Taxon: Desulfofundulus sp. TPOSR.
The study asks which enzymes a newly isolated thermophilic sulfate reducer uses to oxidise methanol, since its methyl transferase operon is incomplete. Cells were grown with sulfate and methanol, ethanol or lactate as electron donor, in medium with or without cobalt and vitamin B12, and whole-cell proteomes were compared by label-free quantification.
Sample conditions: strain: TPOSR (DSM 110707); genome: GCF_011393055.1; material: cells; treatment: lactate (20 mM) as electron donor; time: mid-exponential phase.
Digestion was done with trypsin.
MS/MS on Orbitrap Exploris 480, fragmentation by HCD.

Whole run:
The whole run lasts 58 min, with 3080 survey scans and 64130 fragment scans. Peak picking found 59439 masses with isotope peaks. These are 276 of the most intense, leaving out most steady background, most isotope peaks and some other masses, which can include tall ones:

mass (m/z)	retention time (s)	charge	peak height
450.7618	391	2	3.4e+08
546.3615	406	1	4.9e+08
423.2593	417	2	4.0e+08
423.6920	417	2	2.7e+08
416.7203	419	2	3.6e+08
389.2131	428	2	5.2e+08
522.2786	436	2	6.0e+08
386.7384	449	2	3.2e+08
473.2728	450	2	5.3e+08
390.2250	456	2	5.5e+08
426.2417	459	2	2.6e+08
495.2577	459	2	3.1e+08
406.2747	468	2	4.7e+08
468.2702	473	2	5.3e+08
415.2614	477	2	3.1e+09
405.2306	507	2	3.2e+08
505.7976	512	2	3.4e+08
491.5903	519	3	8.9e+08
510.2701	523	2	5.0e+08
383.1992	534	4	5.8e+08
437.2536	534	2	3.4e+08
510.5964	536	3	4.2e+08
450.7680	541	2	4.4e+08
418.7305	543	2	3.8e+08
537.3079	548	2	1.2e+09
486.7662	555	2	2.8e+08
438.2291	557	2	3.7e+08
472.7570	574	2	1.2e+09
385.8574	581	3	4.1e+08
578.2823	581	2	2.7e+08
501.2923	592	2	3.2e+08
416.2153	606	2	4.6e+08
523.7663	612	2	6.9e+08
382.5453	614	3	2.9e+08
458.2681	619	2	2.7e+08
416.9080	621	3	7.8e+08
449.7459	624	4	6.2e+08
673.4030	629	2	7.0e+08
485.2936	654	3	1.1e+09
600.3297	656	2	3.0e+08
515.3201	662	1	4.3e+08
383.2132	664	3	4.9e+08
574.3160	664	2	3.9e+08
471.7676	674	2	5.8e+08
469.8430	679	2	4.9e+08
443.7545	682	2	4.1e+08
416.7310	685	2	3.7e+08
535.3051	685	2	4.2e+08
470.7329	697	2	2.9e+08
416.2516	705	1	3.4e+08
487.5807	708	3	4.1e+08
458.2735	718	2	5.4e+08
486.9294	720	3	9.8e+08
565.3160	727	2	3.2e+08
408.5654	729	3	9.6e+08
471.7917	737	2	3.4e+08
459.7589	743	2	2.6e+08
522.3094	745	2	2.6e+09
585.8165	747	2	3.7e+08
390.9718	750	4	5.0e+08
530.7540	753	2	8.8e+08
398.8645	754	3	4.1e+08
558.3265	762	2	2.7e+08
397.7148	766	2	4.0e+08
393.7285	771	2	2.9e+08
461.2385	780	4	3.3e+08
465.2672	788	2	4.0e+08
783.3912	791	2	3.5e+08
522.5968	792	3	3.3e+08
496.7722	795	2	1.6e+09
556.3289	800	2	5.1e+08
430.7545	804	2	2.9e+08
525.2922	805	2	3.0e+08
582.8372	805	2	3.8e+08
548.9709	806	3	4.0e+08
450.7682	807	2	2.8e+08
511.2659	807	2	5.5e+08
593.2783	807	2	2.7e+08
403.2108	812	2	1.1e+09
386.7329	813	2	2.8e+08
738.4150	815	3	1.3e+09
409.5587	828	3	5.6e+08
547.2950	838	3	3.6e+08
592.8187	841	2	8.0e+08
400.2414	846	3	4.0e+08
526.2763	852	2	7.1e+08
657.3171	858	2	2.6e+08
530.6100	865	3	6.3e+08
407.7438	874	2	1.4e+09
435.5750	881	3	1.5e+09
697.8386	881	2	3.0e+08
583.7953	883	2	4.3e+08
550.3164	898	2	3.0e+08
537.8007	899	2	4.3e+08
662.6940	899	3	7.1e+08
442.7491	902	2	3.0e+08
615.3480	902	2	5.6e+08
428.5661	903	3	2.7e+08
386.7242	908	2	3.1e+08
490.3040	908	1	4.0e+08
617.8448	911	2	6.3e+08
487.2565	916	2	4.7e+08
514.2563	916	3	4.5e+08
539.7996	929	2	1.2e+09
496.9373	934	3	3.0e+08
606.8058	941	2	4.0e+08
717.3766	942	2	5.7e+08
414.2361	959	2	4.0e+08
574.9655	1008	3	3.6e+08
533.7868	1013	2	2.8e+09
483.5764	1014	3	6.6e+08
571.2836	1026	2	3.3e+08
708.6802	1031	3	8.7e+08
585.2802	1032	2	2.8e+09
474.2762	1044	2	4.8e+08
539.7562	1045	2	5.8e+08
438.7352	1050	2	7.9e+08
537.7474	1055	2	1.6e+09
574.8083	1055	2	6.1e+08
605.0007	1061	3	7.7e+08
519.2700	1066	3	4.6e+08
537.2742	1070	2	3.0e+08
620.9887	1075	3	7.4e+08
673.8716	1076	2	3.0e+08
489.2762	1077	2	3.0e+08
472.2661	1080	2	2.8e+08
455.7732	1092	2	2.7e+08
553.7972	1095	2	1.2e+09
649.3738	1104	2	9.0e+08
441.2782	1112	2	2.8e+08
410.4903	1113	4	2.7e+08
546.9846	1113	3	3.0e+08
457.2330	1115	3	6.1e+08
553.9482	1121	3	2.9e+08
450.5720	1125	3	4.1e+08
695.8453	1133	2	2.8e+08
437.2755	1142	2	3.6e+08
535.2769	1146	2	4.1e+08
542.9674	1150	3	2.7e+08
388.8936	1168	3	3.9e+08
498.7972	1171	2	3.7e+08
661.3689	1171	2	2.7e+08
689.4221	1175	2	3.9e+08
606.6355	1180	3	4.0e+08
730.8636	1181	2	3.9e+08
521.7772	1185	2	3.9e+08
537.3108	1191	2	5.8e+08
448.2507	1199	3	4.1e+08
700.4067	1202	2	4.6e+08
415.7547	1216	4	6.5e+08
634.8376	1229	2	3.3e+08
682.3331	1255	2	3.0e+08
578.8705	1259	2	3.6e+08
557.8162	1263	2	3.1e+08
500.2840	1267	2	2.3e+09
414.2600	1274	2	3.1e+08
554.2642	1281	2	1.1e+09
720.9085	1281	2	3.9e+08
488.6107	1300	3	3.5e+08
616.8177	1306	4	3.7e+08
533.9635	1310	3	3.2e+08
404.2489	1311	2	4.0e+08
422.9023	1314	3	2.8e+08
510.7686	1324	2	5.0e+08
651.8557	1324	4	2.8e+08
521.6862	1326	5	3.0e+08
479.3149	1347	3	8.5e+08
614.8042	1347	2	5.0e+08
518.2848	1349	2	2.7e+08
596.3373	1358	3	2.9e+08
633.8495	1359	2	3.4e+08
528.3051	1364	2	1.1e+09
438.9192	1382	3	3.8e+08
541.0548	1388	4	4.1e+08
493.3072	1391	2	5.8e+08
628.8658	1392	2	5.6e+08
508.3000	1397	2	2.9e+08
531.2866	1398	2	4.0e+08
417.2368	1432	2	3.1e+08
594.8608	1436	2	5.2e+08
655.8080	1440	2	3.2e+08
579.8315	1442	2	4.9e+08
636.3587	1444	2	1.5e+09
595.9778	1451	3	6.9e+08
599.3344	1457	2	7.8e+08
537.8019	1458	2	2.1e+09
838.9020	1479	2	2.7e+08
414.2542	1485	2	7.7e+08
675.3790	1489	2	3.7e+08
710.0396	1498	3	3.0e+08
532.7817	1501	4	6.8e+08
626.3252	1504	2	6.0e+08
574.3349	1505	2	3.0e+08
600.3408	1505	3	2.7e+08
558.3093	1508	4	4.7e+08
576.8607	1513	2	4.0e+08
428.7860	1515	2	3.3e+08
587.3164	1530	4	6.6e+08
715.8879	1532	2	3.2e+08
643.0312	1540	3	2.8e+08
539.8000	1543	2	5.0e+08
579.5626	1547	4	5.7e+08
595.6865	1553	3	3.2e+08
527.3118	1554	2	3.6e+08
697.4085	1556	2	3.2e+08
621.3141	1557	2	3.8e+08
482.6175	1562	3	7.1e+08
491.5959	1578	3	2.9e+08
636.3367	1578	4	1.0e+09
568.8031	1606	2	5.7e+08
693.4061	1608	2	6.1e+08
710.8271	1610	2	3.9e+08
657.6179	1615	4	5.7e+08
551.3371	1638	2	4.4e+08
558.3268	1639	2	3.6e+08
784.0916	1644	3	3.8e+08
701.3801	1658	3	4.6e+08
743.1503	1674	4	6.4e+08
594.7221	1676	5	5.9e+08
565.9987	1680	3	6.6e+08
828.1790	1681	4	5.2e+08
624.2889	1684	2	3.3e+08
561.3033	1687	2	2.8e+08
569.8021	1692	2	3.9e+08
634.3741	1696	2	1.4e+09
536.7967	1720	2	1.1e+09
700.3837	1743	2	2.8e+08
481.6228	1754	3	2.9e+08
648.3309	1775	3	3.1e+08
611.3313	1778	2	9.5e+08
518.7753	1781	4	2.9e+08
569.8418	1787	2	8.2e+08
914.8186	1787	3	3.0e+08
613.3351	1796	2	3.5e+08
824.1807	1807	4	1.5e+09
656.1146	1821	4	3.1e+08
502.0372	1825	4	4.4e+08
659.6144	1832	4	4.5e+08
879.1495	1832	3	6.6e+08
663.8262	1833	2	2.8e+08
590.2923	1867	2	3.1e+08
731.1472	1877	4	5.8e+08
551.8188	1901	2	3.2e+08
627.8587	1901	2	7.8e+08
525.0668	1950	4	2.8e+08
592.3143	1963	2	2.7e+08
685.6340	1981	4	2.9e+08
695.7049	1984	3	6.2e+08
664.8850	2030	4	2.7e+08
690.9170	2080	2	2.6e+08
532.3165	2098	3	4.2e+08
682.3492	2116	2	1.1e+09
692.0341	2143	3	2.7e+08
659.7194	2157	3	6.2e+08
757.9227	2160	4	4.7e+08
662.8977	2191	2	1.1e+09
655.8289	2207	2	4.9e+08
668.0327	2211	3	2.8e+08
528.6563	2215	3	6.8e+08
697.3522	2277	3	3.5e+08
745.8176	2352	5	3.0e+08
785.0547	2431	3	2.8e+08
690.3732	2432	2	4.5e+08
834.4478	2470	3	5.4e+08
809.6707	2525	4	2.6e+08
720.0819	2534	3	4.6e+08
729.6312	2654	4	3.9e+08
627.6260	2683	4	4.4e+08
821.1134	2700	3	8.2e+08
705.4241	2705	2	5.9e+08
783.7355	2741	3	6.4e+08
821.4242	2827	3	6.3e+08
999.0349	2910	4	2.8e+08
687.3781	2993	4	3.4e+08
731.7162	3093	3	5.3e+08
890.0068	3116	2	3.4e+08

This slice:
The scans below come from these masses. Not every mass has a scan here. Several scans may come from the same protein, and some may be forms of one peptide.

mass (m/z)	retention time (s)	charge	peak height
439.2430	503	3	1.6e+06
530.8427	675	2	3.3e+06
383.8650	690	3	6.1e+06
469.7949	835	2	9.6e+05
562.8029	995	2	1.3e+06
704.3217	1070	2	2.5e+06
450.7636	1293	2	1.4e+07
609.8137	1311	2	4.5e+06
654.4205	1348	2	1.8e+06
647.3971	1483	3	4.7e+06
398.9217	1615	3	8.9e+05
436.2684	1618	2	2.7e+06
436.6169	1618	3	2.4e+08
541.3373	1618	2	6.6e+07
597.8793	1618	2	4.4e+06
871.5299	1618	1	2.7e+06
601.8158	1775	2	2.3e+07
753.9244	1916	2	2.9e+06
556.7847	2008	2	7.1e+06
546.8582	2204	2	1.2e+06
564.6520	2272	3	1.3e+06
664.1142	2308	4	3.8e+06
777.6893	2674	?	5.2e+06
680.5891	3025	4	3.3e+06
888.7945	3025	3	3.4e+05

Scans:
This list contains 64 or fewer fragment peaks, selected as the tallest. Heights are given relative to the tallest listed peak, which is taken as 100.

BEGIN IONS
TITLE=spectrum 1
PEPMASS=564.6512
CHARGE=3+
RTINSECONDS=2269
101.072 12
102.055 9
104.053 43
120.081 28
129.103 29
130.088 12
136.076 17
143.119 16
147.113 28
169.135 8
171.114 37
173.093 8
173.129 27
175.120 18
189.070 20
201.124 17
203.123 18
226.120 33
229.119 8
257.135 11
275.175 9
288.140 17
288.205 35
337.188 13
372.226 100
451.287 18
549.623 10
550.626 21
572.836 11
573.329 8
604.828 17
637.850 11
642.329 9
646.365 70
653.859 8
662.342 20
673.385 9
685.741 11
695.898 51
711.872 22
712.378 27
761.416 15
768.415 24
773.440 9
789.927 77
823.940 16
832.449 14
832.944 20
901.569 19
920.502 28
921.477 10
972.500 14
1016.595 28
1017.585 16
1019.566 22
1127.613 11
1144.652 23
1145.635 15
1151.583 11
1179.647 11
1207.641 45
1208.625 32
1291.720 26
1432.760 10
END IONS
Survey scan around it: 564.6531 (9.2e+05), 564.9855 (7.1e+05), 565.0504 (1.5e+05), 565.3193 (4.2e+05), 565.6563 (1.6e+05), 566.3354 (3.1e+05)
Identified fragments: [(147.113, "y1"), (275.175, "y2"), (372.226, "y3"), (901.569, "y7"), (451.287, "y7 2+"), (1016.595, "y8"), (1144.652, "y9"), (572.836, "y9 2+"), (1291.720, "y10"), (646.365, "y10 2+"), (695.898, "y11 2+"), (761.416, "y12 2+"), (789.927, "y13 2+"), (171.114, "b2"), (1207.641, "b10"), (129.103, "y1-H2O"), (130.088, "y1-NH3"), (637.850, "y10-NH3 2+"), (143.119, "a2"), (1179.647, "a10"), (189.070, "int GM"), (226.120, "int PQ"), (288.140, "int GMV"), (101.072, "Imm-Q"), (104.053, "Imm-M"), (120.081, "Imm-F")]
Peptide candidates:
- IGMVFQDFRLLPQK, probability 0.99

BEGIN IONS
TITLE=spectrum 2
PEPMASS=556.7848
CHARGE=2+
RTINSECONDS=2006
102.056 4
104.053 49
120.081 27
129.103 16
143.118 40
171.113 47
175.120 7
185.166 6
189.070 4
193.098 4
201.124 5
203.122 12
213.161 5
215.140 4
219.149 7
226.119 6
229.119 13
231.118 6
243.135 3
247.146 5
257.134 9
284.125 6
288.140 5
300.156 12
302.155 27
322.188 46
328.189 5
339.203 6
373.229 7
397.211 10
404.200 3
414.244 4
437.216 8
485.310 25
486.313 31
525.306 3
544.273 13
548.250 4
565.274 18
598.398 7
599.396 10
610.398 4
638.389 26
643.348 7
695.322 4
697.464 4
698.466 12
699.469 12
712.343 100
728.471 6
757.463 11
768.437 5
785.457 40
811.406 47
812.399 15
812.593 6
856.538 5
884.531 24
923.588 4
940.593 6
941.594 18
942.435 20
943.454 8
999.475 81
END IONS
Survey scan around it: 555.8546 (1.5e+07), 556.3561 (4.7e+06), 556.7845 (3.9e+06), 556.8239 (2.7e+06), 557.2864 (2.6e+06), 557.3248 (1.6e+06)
Relative to scan 1, this peptide measures about 579.38 Da lighter. Recurring here: that scan's b2. Shifted by that mass: that scan's y7 to 322.188 (y2 here), y8 to 437.216 (y3 here), y9 to 565.274 (y4 here), y10 to 712.343 (y5 here).
Identified fragments: [(175.120, "y1"), (322.188, "y2"), (437.216, "y3"), (565.274, "y4"), (712.343, "y5"), (811.406, "y6"), (999.475, "y8"), (171.113, "b2"), (302.155, "b3"), (548.250, "y4-NH3"), (695.322, "y5-NH3"), (143.118, "a2"), (189.070, "int GM"), (203.122, "int MV-CO"), (219.149, "int VF-CO"), (231.118, "int MV"), (247.146, "int VF"), (288.140, "int GMV"), (104.053, "Imm-M"), (120.081, "Imm-F")]
Peptide candidates:
- IGMVFQDFR, probability 0.99
Apparently also in the isolation window: AVELVLPQLK, charge 2, m/z 555.35; its peaks: b3 300.156, y4 485.310, y5 598.398, y6 697.464

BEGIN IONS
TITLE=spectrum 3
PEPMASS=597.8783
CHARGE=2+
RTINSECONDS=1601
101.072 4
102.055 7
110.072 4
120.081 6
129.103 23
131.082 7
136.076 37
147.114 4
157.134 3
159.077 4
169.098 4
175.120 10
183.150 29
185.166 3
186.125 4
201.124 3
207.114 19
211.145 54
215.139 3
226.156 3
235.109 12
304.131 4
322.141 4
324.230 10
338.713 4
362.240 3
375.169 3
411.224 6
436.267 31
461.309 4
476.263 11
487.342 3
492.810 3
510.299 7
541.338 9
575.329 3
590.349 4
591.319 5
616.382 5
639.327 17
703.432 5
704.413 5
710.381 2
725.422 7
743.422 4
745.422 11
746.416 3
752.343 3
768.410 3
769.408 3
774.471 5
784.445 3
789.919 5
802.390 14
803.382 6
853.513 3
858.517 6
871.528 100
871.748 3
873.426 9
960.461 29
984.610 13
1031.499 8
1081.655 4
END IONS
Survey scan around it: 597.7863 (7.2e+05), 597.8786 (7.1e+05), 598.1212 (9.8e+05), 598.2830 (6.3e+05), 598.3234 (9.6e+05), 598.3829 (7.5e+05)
Identified fragments: [(147.114, "y1"), (362.240, "y3"), (461.309, "y4"), (590.349, "y5"), (703.432, "y6"), (774.471, "y7"), (871.528, "y8"), (436.267, "y8 2+"), (984.610, "y9"), (492.810, "y9 2+"), (1081.655, "y10"), (541.338, "y10 2+"), (211.145, "b2"), (324.230, "b3"), (129.103, "y1-H2O"), (853.513, "y8-H2O"), (183.150, "a2"), (169.098, "int PA"), (411.224, "int PAIE"), (102.055, "Imm-E")]
Peptide candidates:
- LPIPAIEVSKK, probability 0.99

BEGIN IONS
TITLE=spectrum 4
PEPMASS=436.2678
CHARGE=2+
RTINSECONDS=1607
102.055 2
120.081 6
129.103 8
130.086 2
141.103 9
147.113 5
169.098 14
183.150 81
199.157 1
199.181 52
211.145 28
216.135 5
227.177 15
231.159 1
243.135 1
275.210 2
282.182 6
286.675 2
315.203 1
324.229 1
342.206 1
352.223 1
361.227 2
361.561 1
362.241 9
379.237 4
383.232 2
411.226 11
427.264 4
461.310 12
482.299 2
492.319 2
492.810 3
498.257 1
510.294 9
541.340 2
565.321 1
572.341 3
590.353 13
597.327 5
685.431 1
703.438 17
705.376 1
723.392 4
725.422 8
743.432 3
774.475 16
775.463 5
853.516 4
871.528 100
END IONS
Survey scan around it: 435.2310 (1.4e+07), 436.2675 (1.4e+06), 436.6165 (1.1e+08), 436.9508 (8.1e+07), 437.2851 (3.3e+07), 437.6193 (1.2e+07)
Relative to scan 3, this peptide measures about 323.22 Da lighter. The two peak together, so the shorter may have broken off the longer in the ion source. Shared peaks include that scan's y1, y3, y4, y5, y6 and y7.
Identified fragments: [(147.113, "y1"), (275.210, "y2"), (362.241, "y3"), (461.310, "y4"), (231.159, "y4 2+"), (590.353, "y5"), (703.438, "y6"), (352.223, "y6 2+"), (774.475, "y7"), (169.098, "b2"), (282.182, "b3"), (411.226, "b4"), (510.294, "b5"), (597.327, "b6"), (725.422, "b7"), (129.103, "y1-H2O"), (130.086, "y1-NH3"), (572.341, "y5-H2O"), (286.675, "y5-H2O 2+"), (685.431, "y6-H2O"), (141.103, "a2"), (383.232, "a4"), (482.299, "a5"), (427.264, "precursor-H2O 2+"), (871.528, "precursor"), (315.203, "int VSK"), (342.206, "int IEV"), (102.055, "Imm-E")]
Peptide candidates:
- PAIEVSKK, probability 0.99

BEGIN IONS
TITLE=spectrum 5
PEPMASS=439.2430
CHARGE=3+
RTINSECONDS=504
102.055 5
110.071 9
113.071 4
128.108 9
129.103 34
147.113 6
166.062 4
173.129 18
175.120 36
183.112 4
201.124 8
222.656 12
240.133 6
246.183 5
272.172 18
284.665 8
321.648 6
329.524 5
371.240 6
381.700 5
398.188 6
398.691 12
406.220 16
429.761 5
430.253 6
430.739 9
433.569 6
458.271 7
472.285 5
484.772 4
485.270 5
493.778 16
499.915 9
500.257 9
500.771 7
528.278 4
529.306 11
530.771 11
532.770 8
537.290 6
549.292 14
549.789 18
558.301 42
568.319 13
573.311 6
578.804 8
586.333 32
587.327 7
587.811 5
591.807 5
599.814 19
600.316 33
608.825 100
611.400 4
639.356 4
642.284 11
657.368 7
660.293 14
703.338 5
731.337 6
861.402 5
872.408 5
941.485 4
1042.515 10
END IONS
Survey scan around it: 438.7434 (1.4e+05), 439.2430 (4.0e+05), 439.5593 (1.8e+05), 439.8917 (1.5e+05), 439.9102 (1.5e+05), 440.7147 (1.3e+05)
Identified fragments: [(175.120, "y1"), (222.656, "y3 2+"), (493.778, "y8 2+"), (329.524, "y8 3+"), (558.301, "y9 2+"), (608.825, "y10 2+"), (406.220, "y10 3+"), (201.124, "b2"), (872.408, "b8"), (484.772, "y8-H2O 2+"), (485.270, "y8-NH3 2+"), (549.292, "y9-H2O 2+"), (549.789, "y9-NH3 2+"), (599.814, "y10-H2O 2+"), (600.316, "y10-NH3 2+"), (183.112, "b2-H2O"), (173.129, "a2"), (433.569, "precursor-NH3 3+"), (528.278, "int REEL"), (102.055, "Imm-E")]
Peptide candidates:
- VTEAGREELRR, probability 0.80
- something unlisted, probability 0.20

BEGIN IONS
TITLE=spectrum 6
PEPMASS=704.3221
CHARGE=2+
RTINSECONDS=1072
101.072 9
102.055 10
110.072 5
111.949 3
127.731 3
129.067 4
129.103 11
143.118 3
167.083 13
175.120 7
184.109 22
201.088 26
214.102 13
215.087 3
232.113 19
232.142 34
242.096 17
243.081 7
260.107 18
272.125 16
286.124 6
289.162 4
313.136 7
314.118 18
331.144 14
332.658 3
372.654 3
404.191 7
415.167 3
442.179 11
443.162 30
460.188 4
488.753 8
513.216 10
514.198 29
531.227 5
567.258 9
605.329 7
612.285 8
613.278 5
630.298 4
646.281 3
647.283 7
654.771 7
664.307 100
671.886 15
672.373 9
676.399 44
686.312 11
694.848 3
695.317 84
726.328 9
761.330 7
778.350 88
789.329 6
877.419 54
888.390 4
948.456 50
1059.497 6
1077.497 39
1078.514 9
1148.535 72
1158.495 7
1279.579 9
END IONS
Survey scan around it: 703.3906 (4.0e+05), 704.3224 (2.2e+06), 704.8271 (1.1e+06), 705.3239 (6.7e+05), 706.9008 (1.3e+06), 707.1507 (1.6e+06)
Identified fragments: [(175.120, "y1"), (232.142, "y2"), (404.191, "y4"), (567.258, "y5"), (664.307, "y6"), (332.658, "y6 2+"), (778.350, "y7"), (877.419, "y8"), (948.456, "y9"), (1077.497, "y10"), (1148.535, "y11"), (1279.579, "y12"), (260.107, "b2"), (331.144, "b3"), (460.188, "b4"), (531.227, "b5"), (630.298, "b6"), (647.283, "y6-NH3"), (761.330, "y7-NH3"), (1059.497, "y10-H2O"), (242.096, "b2-H2O"), (243.081, "b2-NH3"), (313.136, "b3-H2O"), (314.118, "b3-NH3"), (442.179, "b4-H2O"), (443.162, "b4-NH3"), (513.216, "b5-H2O"), (514.198, "b5-NH3"), (612.285, "b6-H2O"), (726.328, "b7-H2O"), (1158.495, "b11-H2O"), (101.072, "a1"), (232.113, "a2"), (695.317, "precursor-H2O 2+"), (201.088, "int AE"), (272.125, "int AEA"), (102.055, "Imm-E")]
Peptide candidates:
- QMAEAVNPYGDGR, probability 0.99

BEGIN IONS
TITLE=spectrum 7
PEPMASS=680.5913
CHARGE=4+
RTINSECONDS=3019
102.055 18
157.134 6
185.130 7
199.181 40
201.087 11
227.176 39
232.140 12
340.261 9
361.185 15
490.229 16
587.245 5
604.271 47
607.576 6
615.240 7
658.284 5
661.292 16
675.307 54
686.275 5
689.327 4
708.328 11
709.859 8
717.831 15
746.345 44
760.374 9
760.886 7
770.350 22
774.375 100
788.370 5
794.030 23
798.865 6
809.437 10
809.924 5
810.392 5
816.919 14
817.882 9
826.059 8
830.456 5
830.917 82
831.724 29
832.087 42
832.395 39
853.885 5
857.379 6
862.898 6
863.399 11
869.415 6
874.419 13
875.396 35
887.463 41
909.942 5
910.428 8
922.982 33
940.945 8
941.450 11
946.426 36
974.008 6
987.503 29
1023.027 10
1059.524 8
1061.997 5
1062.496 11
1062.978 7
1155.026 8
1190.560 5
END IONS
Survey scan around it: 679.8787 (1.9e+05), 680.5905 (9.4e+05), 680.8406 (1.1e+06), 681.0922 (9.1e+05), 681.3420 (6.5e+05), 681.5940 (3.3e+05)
Identified fragments: [(232.140, "y2"), (361.185, "y3"), (490.229, "y4"), (604.271, "y5"), (675.307, "y6"), (746.345, "y7"), (875.396, "y8"), (946.426, "y9"), (1059.524, "y10"), (798.865, "y15 2+"), (862.898, "y16 2+"), (940.945, "y18 2+"), (1061.997, "y21 2+"), (1155.026, "y23 2+"), (1190.560, "y24 2+"), (227.176, "b2"), (340.261, "b3"), (587.245, "y5-NH3"), (658.284, "y6-NH3"), (857.379, "y8-H2O"), (661.292, "y12-H2O 2+"), (853.885, "y16-H2O 2+"), (199.181, "a2"), (102.055, "Imm-E"), (863.399, "y16 2+ iso1"), (941.450, "y18 2+ iso1"), (1062.496, "y21 2+ iso1")]
Peptide candidates:
- ILLAGEGGQGVQSVAEILAEAANEEGR, carrying a potassium ion in place of a proton (+37.956 Da) at an undetermined site, probability 0.45
- ILLAGEGGQGVQSVAEIIAEAANEEGR, carrying a potassium ion in place of a proton (+37.956 Da) at an undetermined site, probability 0.45

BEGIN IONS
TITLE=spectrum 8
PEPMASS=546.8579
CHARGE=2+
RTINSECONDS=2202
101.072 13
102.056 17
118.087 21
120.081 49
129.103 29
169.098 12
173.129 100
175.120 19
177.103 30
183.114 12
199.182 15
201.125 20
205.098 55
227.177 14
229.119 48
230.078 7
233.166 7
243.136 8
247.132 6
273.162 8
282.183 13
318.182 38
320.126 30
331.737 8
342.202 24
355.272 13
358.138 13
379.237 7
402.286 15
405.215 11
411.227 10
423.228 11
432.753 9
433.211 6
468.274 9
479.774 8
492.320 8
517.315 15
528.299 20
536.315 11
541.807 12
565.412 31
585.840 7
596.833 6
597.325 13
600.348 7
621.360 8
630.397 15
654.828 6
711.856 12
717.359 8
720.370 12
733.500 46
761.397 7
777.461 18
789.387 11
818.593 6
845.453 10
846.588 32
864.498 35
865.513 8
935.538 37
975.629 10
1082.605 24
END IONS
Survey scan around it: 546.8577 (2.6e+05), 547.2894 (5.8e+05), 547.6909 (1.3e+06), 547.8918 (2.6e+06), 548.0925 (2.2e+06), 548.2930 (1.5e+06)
Identified fragments: [(118.087, "y1"), (247.132, "y2"), (528.299, "y5"), (355.272, "b3"), (565.412, "b5"), (331.737, "b6 2+"), (733.500, "b7"), (846.588, "b8"), (975.629, "b9"), (229.119, "y2-H2O"), (342.202, "y3-H2O"), (818.593, "a8"), (282.183, "int IPA"), (379.237, "int PIPA"), (411.227, "int PAIE"), (492.320, "int PIPAI"), (621.360, "int PIPAIE"), (102.056, "Imm-E")]
Peptide candidates:
- KILPIPAIEV, probability 0.99

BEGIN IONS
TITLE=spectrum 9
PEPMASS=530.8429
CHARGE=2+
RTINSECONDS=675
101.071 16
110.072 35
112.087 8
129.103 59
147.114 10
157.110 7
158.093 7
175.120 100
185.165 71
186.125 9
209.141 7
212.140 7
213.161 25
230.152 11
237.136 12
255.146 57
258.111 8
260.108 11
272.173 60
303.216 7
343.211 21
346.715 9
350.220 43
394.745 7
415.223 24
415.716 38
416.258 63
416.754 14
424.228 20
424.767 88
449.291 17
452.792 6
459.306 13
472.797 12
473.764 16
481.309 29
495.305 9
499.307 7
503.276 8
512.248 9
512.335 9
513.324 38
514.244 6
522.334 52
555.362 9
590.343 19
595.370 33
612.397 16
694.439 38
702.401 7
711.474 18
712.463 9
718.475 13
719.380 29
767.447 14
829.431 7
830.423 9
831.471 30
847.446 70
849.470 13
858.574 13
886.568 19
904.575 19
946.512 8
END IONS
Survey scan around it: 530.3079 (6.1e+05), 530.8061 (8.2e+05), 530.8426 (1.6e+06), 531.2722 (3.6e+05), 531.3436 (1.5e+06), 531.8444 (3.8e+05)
Identified fragments: [(175.120, "y1"), (343.211, "y3"), (499.307, "y4"), (612.397, "y5"), (711.474, "y6"), (424.767, "y7 2+"), (481.309, "y8 2+"), (213.161, "b2"), (350.220, "b3"), (449.291, "b4"), (718.475, "b6"), (886.568, "b8"), (157.110, "y1-H2O"), (158.093, "y1-NH3"), (595.370, "y5-NH3"), (694.439, "y6-NH3"), (416.258, "y7-NH3 2+"), (472.797, "y8-NH3 2+"), (185.165, "a2"), (858.574, "a8"), (522.334, "precursor-NH3 2+"), (209.141, "int HV-CO"), (237.136, "int HV"), (110.072, "Imm-H"), (112.087, "Imm-R-NH3")]
Peptide candidates:
- VLHVIRPAR, probability 0.99

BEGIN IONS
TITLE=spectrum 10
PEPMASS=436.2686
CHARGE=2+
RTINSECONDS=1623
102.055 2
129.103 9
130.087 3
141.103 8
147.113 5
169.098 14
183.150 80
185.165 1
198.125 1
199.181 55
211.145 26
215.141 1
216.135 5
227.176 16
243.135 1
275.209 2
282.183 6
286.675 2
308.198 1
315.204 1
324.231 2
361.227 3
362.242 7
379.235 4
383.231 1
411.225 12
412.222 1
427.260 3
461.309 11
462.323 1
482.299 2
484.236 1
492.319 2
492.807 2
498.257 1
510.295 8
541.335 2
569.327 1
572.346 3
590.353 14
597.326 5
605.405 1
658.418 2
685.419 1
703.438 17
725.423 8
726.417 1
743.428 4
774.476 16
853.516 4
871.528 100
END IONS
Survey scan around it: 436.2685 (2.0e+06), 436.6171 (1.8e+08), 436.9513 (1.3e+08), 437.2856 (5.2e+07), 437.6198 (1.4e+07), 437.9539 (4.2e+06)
Same precursor as scan 4 and at about the same time. The peaks in common include that scan's b7, y1, y2, y3, y4, y5, y6 and y7.
Identified fragments: [(147.113, "y1"), (275.209, "y2"), (362.242, "y3"), (461.309, "y4"), (590.353, "y5"), (703.438, "y6"), (774.476, "y7"), (169.098, "b2"), (282.183, "b3"), (411.225, "b4"), (510.295, "b5"), (597.326, "b6"), (725.423, "b7"), (129.103, "y1-H2O"), (130.087, "y1-NH3"), (572.346, "y5-H2O"), (286.675, "y5-H2O 2+"), (141.103, "a2"), (383.231, "a4"), (482.299, "a5"), (569.327, "a6"), (427.260, "precursor-H2O 2+"), (871.528, "precursor"), (315.204, "int VSK"), (102.055, "Imm-E")]
Peptide candidates:
- PAIEVSKK, probability 0.99

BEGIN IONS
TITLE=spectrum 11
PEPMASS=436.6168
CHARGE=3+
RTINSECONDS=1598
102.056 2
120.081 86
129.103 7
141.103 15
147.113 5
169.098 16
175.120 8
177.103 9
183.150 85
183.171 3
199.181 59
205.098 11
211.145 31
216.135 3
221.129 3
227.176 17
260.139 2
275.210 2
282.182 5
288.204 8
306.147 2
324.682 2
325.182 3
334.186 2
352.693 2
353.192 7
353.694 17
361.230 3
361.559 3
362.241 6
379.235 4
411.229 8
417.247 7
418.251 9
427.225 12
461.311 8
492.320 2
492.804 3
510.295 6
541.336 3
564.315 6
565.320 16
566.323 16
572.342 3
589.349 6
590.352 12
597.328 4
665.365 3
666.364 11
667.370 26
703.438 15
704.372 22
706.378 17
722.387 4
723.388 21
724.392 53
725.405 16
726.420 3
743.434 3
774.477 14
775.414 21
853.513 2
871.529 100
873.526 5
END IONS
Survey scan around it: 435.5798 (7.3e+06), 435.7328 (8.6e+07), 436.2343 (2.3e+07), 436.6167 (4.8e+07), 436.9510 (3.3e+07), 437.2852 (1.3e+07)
Relative to scan 3, the neutral mass is about 113.09 Da heavier. The two peak together, so the shorter may have broken off the longer in the ion source. Recurring here: scan 3's y1, y3, y4, y5, y6, y7, y8 and y10 2+.
Identified fragments: [(147.113, "y1"), (275.210, "y2"), (362.241, "y3"), (461.311, "y4"), (590.352, "y5"), (703.438, "y6"), (774.477, "y7"), (871.529, "y8"), (541.336, "y10 2+"), (227.176, "b2"), (129.103, "y1-H2O"), (572.342, "y5-H2O"), (853.513, "y8-H2O"), (199.181, "a2"), (282.182, "int IPA"), (379.235, "int PIPA"), (411.229, "int PAIE"), (492.320, "int PIPAI"), (510.295, "int PAIEV"), (597.328, "int PAIEVS"), (102.056, "Imm-E")]
Peptide candidates:
- ILPIPAIEVSKK, probability 0.99

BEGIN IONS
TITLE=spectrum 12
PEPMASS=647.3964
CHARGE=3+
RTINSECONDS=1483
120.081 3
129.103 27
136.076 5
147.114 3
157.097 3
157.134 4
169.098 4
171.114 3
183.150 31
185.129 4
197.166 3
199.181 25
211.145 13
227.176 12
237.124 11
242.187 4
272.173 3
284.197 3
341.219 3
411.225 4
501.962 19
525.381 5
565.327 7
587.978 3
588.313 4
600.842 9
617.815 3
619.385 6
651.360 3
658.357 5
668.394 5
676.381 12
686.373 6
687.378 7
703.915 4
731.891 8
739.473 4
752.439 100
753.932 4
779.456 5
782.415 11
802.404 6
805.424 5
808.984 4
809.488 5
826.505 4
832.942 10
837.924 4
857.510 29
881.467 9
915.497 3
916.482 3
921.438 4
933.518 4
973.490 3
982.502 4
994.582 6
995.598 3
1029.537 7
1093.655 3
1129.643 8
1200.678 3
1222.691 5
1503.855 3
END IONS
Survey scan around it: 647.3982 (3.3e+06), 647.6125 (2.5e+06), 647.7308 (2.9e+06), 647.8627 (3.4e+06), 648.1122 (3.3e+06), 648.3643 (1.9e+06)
Compared with scan 11, the neutral mass is about 632.34 Da heavier. The peaks in common include that scan's b2. Moved by the same mass: that scan's y1 to 779.456 (y6 here), y3 to 994.582 (y8 here), y4 to 1093.655 (y9 here), y5 to 1222.691 (y10 here), y8 to 1503.855 (y13 here).
Identified fragments: [(272.173, "y2"), (651.360, "y5"), (779.456, "y6"), (994.582, "y8"), (1093.655, "y9"), (1222.691, "y10"), (668.394, "y11 2+"), (703.915, "y12 2+"), (1503.855, "y13"), (752.439, "y13 2+"), (808.984, "y14 2+"), (857.510, "y15 2+"), (227.176, "b2"), (826.505, "b15-NH3 2+"), (199.181, "a2"), (411.225, "int PAIE"), (809.488, "y14 2+ iso1")]
Peptide candidates:
- ILPIPAIEVSKKELHPR, probability 0.99
Apparently also in the isolation window: IKAIVVDSPTTFDAPVKEPERFK, charge 4, m/z 647.61; its peaks: y1 147.114, b2 242.187, b5 525.381, y5 676.381, b7 739.473, y6 805.424, y7 933.518, y9 1129.643, y10 1200.678

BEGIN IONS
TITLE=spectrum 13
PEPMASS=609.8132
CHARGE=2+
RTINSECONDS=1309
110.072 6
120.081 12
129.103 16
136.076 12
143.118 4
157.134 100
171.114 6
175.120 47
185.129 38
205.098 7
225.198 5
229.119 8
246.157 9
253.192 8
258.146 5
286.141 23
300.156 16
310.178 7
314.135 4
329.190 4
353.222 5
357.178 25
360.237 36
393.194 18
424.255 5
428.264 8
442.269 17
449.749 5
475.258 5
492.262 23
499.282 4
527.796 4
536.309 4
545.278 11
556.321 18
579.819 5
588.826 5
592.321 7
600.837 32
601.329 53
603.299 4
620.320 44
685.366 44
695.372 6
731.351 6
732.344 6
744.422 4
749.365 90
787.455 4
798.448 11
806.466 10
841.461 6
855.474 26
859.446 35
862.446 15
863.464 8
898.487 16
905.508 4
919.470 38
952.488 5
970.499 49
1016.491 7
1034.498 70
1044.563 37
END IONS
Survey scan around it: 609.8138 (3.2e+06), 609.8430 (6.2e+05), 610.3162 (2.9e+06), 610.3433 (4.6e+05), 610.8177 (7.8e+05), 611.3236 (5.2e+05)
Identified fragments: [(175.120, "y1"), (246.157, "y2"), (393.194, "y3"), (492.262, "y4"), (620.320, "y5"), (749.365, "y6"), (862.446, "y7"), (919.470, "y8"), (1034.498, "y9"), (185.129, "b2"), (300.156, "b3"), (357.178, "b4"), (428.264, "y4-CH4SO"), (556.321, "y5-CH4SO"), (603.299, "y5-NH3"), (685.366, "y6-CH4SO"), (731.351, "y6-H2O"), (732.344, "y6-NH3"), (798.448, "y7-CH4SO"), (855.474, "y8-CH4SO"), (970.499, "y9-CH4SO"), (1016.491, "y9-H2O"), (157.134, "a2"), (143.118, "int GL-CO"), (171.114, "int GL"), (229.119, "int LD"), (286.141, "int LDG")]
Peptide candidates:
- ALDGLEQVM[Oxidation]AR, probability 0.99

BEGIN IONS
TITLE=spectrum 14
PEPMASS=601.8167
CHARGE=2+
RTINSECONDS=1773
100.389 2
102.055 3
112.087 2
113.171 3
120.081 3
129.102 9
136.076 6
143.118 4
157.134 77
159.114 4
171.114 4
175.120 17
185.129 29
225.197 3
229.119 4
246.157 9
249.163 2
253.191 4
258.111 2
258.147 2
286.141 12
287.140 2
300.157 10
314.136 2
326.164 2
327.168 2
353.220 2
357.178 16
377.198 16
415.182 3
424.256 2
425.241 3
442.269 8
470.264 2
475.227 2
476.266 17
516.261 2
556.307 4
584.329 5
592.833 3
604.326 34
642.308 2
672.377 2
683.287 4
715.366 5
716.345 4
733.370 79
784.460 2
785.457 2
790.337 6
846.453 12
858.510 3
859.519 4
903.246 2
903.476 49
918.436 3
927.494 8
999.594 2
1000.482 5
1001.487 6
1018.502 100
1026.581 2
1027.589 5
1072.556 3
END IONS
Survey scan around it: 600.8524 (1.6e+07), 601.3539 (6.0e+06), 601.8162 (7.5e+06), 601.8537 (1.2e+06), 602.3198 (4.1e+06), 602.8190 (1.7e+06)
Compared with scan 13, this peptide measures about 15.99 Da lighter. Shared peaks include scan 13's b2, b3, b4, y1 and y2. Moved by the same mass: that scan's y3 to 377.198, y4 to 476.266, y5 to 604.326, y6 to 733.370, y7 to 846.453.
Identified fragments: [(175.120, "y1"), (246.157, "y2"), (377.198, "y3"), (476.266, "y4"), (604.326, "y5"), (733.370, "y6"), (846.453, "y7"), (903.476, "y8"), (1018.502, "y9"), (185.129, "b2"), (300.157, "b3"), (357.178, "b4"), (470.264, "b5"), (716.345, "y6-NH3"), (1000.482, "y9-H2O"), (157.134, "a2"), (442.269, "a5"), (143.118, "int GL-CO"), (171.114, "int GL"), (229.119, "int LD"), (258.111, "int EQ"), (286.141, "int LDG"), (415.182, "int DGLE"), (102.055, "Imm-E"), (112.087, "Imm-R-NH3"), (1001.487, "y9-H2O iso1")]
Peptide candidates:
- ALDGLEQVMAR, probability 0.99

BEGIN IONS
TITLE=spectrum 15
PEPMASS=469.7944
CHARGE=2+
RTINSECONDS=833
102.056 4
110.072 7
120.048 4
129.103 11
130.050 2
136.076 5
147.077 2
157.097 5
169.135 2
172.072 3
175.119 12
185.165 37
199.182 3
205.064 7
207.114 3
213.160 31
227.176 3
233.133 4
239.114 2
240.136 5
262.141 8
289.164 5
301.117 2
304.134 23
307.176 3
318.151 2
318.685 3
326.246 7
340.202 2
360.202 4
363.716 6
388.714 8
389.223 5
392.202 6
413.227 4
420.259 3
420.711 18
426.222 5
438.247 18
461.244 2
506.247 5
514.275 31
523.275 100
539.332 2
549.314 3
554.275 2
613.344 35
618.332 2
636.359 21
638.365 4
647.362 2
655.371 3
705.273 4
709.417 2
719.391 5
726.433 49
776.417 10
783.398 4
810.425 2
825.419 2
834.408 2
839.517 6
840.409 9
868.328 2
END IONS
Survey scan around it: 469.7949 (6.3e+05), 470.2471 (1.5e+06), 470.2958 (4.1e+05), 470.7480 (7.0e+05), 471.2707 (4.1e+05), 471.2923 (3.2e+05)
Identified fragments: [(175.119, "y1"), (413.227, "y3"), (514.275, "y4"), (613.344, "y5"), (307.176, "y5 2+"), (726.433, "y6"), (363.716, "y6 2+"), (839.517, "y7"), (420.259, "y7 2+"), (213.160, "b2"), (326.246, "b3"), (185.165, "a2"), (110.072, "Imm-H")]
Peptide candidates:
- VLLVTTHR, probability 0.99

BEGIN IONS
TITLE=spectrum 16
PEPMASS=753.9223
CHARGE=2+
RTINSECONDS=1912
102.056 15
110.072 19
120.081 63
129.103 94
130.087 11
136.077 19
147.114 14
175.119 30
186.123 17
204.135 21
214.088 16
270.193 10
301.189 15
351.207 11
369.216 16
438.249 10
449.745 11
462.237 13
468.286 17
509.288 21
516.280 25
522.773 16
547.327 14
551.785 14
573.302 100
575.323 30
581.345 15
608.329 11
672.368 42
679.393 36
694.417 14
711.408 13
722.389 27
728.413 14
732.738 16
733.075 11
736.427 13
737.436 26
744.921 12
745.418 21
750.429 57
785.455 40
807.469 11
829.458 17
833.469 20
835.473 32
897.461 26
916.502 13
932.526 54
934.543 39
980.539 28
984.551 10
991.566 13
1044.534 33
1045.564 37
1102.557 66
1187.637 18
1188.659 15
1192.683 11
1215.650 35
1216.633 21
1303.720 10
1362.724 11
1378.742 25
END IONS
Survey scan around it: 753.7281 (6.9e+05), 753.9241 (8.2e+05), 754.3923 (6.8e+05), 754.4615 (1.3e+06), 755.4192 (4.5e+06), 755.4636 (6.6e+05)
Identified fragments: [(147.114, "y1"), (204.135, "y2"), (516.280, "y6"), (573.302, "y7"), (672.368, "y8"), (785.455, "y9"), (932.526, "y10"), (1192.683, "y12"), (1378.742, "y14"), (186.123, "b2"), (462.237, "b4"), (575.323, "b5"), (722.389, "b6"), (835.473, "b7"), (934.543, "b8"), (991.566, "b9"), (1303.720, "b13"), (129.103, "y1-H2O"), (130.087, "y1-NH3"), (1215.650, "b12-NH3"), (608.329, "b12-NH3 2+"), (547.327, "a5"), (744.921, "precursor-H2O 2+"), (745.418, "precursor-NH3 2+"), (102.056, "Imm-E"), (120.081, "Imm-F")]
Peptide candidates:
- KGEFLFLVGPSGAGK, probability 0.99
Apparently also in the isolation window: LRPVDFTSEGIFM[Oxidation]AGLAHGPK, charge 3, m/z 753.73; its peaks: b2 270.193, y3 301.189, y4 438.249, y5 509.288, b5 581.345, y7 679.393, b6 728.413, y8 750.429, b7 829.458, y9 897.461, y10 1044.534, b10 1102.557

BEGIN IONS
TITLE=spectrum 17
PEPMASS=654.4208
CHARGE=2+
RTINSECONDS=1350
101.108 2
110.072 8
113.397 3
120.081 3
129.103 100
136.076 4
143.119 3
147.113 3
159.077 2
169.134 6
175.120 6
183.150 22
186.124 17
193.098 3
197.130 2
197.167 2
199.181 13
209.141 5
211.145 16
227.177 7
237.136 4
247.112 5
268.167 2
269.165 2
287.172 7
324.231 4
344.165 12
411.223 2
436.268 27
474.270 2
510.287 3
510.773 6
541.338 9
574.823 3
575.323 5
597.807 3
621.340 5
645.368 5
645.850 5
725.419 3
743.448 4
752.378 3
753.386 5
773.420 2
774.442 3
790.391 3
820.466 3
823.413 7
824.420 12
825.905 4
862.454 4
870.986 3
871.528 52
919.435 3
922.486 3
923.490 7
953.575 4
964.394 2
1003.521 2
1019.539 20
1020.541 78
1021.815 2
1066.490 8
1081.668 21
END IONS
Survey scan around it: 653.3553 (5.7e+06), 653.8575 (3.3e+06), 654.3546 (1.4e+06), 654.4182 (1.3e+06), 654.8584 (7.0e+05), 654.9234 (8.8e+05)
Same neutral mass as scan 11, in a different charge state, but 4 min earlier. Recurring here: that scan's b2, y1, y8 and y10 2+.
Identified fragments: [(147.113, "y1"), (871.528, "y8"), (436.268, "y8 2+"), (1081.668, "y10"), (541.338, "y10 2+"), (227.177, "b2"), (324.231, "b3"), (129.103, "y1-H2O"), (199.181, "a2"), (411.223, "int PAIE"), (101.108, "Imm-K")]
Peptide candidates:
- ILPIPAIEVSKK, probability 0.90

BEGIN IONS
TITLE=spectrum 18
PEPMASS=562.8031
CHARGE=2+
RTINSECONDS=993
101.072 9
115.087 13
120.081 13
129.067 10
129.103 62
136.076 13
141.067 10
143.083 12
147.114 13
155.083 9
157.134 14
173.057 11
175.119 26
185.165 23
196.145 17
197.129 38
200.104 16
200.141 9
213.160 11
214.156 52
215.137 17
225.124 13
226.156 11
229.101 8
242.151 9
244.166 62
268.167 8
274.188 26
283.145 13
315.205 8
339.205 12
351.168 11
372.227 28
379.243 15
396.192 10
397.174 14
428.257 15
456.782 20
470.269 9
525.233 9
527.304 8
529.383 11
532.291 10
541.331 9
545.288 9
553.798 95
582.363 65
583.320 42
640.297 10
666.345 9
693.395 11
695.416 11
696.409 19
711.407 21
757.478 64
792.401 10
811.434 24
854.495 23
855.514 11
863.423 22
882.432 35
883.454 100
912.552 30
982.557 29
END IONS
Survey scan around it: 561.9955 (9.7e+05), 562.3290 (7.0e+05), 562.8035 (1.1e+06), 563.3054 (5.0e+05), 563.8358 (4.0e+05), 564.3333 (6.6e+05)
Identified fragments: [(147.114, "y1"), (244.166, "y2"), (315.205, "y3"), (372.227, "y4"), (582.363, "y6"), (711.407, "y7"), (883.454, "y9"), (242.151, "b2"), (640.297, "b6"), (129.103, "y1-H2O"), (226.156, "y2-H2O"), (693.395, "y7-H2O"), (225.124, "b2-NH3"), (396.192, "b4-H2O"), (397.174, "b4-NH3"), (525.233, "b5-H2O"), (792.401, "b8-H2O"), (863.423, "b9-H2O"), (101.072, "a1"), (214.156, "a2"), (553.798, "precursor-H2O 2+"), (129.067, "int GA"), (173.057, "int GD"), (268.167, "int PIG"), (339.205, "int PIGA")]
Peptide candidates:
- QIGDEPIGAPK, probability 0.99

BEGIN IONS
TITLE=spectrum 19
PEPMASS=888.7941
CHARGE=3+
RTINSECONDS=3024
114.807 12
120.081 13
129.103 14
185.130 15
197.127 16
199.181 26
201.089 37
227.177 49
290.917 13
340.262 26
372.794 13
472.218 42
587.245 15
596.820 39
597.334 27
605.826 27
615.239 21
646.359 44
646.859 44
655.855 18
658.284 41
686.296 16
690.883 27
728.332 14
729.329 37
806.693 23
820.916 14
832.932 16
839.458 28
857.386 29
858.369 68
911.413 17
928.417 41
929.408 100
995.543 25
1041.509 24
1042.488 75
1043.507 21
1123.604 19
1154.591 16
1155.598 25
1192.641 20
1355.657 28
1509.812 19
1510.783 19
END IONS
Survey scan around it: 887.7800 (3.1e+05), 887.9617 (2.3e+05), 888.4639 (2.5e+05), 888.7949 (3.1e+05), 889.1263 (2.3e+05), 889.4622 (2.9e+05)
Identified fragments: [(587.245, "y5"), (658.284, "y6"), (729.329, "y7"), (858.369, "y8"), (929.408, "y9"), (1042.488, "y10"), (1355.657, "y13"), (227.177, "b2"), (340.262, "b3"), (839.458, "b9"), (995.543, "b11"), (1123.604, "b12"), (1509.812, "b16"), (472.218, "y4-H2O"), (1192.641, "b13-H2O"), (199.181, "a2"), (185.130, "int LA"), (201.089, "int AE")]
Peptide candidates:
- ILLAGEGGQGVQSVAEILAEAAN[Ammonia-loss]EEGR, probability 0.35
- ILLAGEGGQGVQSVAEIIAEAAN[Ammonia-loss]EEGR, probability 0.35
- something unlisted, probability 0.30

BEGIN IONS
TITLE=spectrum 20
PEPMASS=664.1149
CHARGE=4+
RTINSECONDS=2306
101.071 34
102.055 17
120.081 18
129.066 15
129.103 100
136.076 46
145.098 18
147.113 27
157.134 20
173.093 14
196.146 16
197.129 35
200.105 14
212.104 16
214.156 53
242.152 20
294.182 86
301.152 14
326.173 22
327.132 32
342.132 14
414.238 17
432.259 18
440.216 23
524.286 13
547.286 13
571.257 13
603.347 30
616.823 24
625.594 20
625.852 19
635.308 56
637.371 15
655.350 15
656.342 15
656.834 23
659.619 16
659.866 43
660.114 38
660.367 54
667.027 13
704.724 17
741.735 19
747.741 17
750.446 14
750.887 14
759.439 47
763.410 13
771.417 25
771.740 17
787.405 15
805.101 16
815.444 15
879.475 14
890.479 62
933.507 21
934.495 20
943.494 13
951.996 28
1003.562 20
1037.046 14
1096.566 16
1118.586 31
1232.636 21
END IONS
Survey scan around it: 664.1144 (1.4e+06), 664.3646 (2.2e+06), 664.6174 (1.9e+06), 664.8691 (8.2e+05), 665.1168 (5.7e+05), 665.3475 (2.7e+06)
Identified fragments: none made
Peptide candidates: unknown

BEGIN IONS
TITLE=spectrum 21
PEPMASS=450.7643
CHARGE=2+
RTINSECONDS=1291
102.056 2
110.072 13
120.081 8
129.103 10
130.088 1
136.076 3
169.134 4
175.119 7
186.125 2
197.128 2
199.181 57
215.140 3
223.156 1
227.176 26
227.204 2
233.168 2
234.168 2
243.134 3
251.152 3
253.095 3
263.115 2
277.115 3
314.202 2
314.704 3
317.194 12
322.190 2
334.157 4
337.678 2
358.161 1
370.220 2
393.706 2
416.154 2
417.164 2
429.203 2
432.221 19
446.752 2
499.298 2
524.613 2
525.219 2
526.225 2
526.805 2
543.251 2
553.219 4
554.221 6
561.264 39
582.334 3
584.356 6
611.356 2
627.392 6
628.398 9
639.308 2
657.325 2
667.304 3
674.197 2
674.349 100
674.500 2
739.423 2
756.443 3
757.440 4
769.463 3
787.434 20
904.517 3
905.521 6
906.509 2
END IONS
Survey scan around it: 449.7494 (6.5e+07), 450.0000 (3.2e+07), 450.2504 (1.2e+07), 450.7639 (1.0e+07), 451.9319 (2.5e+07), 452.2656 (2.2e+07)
Identified fragments: none made
Peptide candidates: no reliable match

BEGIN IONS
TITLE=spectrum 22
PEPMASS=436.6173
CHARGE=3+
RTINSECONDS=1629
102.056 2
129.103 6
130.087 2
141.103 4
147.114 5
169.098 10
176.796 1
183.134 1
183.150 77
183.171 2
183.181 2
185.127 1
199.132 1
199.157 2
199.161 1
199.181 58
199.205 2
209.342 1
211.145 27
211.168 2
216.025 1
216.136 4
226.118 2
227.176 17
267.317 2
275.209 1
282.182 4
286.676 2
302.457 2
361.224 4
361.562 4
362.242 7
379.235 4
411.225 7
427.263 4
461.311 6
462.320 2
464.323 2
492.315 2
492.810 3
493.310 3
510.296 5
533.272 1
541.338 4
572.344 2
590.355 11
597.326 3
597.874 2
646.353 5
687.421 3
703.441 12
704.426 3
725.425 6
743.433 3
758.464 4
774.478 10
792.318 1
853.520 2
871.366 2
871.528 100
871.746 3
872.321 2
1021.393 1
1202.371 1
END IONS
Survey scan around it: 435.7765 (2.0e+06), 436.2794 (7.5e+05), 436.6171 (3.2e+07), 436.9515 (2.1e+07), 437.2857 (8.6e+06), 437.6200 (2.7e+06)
The same precursor as scan 11. Shared peaks include scan 11's y2, y3, y4, y5, y6, y7, y8 and y10 2+.
Identified fragments: [(147.114, "y1"), (275.209, "y2"), (362.242, "y3"), (461.311, "y4"), (590.355, "y5"), (703.441, "y6"), (774.478, "y7"), (871.528, "y8"), (492.810, "y9 2+"), (541.338, "y10 2+"), (597.874, "y11 2+"), (227.176, "b2"), (129.103, "y1-H2O"), (130.087, "y1-NH3"), (572.344, "y5-H2O"), (286.676, "y5-H2O 2+"), (853.520, "y8-H2O"), (427.263, "y8-H2O 2+"), (199.181, "a2"), (141.103, "int PA-CO"), (169.098, "int PA"), (183.150, "int LP-CO"), (185.127, "int AI"), (211.145, "int LP"), (216.136, "int SK"), (282.182, "int IPA"), (379.235, "int PIPA"), (411.225, "int PAIE"), (510.296, "int PAIEV"), (597.326, "int PAIEVS"), (102.056, "Imm-E"), (493.310, "y9 2+ iso1")]
Peptide candidates:
- ILPIPAIEVSKK, probability 0.99

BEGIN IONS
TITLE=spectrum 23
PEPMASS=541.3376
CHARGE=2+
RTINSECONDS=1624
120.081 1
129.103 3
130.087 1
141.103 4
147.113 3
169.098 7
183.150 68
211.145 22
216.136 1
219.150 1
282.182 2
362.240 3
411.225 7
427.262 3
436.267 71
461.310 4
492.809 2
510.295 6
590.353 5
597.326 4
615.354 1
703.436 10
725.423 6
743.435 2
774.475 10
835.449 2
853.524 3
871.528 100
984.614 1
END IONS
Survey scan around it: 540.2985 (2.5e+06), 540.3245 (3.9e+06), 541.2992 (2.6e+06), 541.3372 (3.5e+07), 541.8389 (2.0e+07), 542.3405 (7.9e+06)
Against scan 3, the neutral mass is about 113.08 Da lighter. The two peak together, so the shorter may have broken off the longer in the ion source. Shared peaks include that scan's y4, y5, y6, y7, y8, y8 2+, y9 and y9 2+. Moved by the same mass: that scan's b3 to 211.145 (b2 here).
Identified fragments: [(147.113, "y1"), (362.240, "y3"), (461.310, "y4"), (590.353, "y5"), (703.436, "y6"), (774.475, "y7"), (871.528, "y8"), (436.267, "y8 2+"), (984.614, "y9"), (492.809, "y9 2+"), (211.145, "b2"), (129.103, "y1-H2O"), (130.087, "y1-NH3"), (853.524, "y8-H2O"), (427.262, "y8-H2O 2+"), (183.150, "a2"), (141.103, "int PA-CO"), (169.098, "int PA"), (216.136, "int SK"), (282.182, "int IPA"), (411.225, "int PAIE"), (510.295, "int PAIEV"), (597.326, "int PAIEVS")]
Peptide candidates:
- PIPAIEVSKK, probability 0.99

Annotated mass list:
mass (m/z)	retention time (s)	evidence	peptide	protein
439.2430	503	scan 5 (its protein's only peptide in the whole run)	VTEAGREELRR (uncertain)	DNA-binding transcriptional regulator, PadR family (A0A1M6LN85), if the peptide is right (rests on one peptide)
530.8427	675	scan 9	VLHVIRPAR	Glycosyltransferase involved in cell wall bisynthesis (A0A1M6J6Q0)
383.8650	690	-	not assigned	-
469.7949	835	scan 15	VLLVTTHR	UDP-N-acetylglucosamine 2-epimerase (non-hydrolyzing) (A0A1M6HN96)
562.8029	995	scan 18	QIGDEPIGAPK	Ketoisovalerate oxidoreductase (A0A6N7IQB5)
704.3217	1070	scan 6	QMAEAVNPYGDGR	UDP-N-acetylglucosamine 2-epimerase (non-hydrolyzing) (A0A1M6HN96)
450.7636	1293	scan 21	not assigned	-
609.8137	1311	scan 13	ALDGLEQVM[Oxidation]AR	UDP-N-acetylglucosamine 2-epimerase (non-hydrolyzing) (A0A1M6HN96)
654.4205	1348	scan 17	ILPIPAIEVSKK	Ketoisovalerate oxidoreductase (A0A6N7IQB5)
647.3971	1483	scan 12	ILPIPAIEVSKKELHPR	Ketoisovalerate oxidoreductase (A0A6N7IQB5)
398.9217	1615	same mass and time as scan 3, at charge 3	LPIPAIEVSKK	Ketoisovalerate oxidoreductase (A0A6N7IQB5)
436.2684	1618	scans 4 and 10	PAIEVSKK	Ketoisovalerate oxidoreductase (A0A6N7IQB5)
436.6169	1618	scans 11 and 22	ILPIPAIEVSKK	Ketoisovalerate oxidoreductase (A0A6N7IQB5)
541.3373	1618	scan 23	PIPAIEVSKK	Ketoisovalerate oxidoreductase (A0A6N7IQB5)
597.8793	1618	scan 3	LPIPAIEVSKK	Ketoisovalerate oxidoreductase (A0A6N7IQB5)
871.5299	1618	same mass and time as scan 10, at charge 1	PAIEVSKK	Ketoisovalerate oxidoreductase (A0A6N7IQB5)
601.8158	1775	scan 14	ALDGLEQVMAR	UDP-N-acetylglucosamine 2-epimerase (non-hydrolyzing) (A0A1M6HN96)
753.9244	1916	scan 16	KGEFLFLVGPSGAGK	ftsE
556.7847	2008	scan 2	IGMVFQDFR	ftsE
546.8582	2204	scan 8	KILPIPAIEV	Ketoisovalerate oxidoreductase (A0A6N7IQB5)
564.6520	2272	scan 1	IGMVFQDFRLLPQK	ftsE
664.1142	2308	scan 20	not assigned	-
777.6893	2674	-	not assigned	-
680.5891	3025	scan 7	ILLAGEGGQGVQSVAEILAEAANEEGR plus a potassium ion in place of a proton (+37.956 Da), site not determined (I or L uncertain)	Ketoisovalerate oxidoreductase (A0A6N7IQB5)
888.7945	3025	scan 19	ILLAGEGGQGVQSVAEILAEAAN[Ammonia-loss]EEGR (only a guess)	Ketoisovalerate oxidoreductase (A0A6N7IQB5), if the peptide is right

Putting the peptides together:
- Scans 1, 2 and 16: 3 peptides of Cell division ATP-binding protein FtsE (ftsE, A0A1M6C234, Desulfofundulus thermosubterraneus). These scans cover residues 27-41 and 81-94 of its 228 residues.
- Scans 3, 4, 7, 8, 10, 11, 12, 17, 18, 22 and 23: 8 peptides of Ketoisovalerate oxidoreductase (GFC01_08270, A0A6N7IQB5, Desulfofundulus thermobenzoicus). These scans cover residues 7-33, 55-65 and 112-129 of its 188 residues. Scan 19 may belong here too.
- Scans 6, 13, 14 and 15: 3 peptides of UDP-N-acetylglucosamine 2-epimerase (non-hydrolyzing) (SAMN02745219_02058, A0A1M6HN96, Desulfofundulus thermosubterraneus). These scans cover residues 76-86, 204-211 and 345-357 of its 381 residues.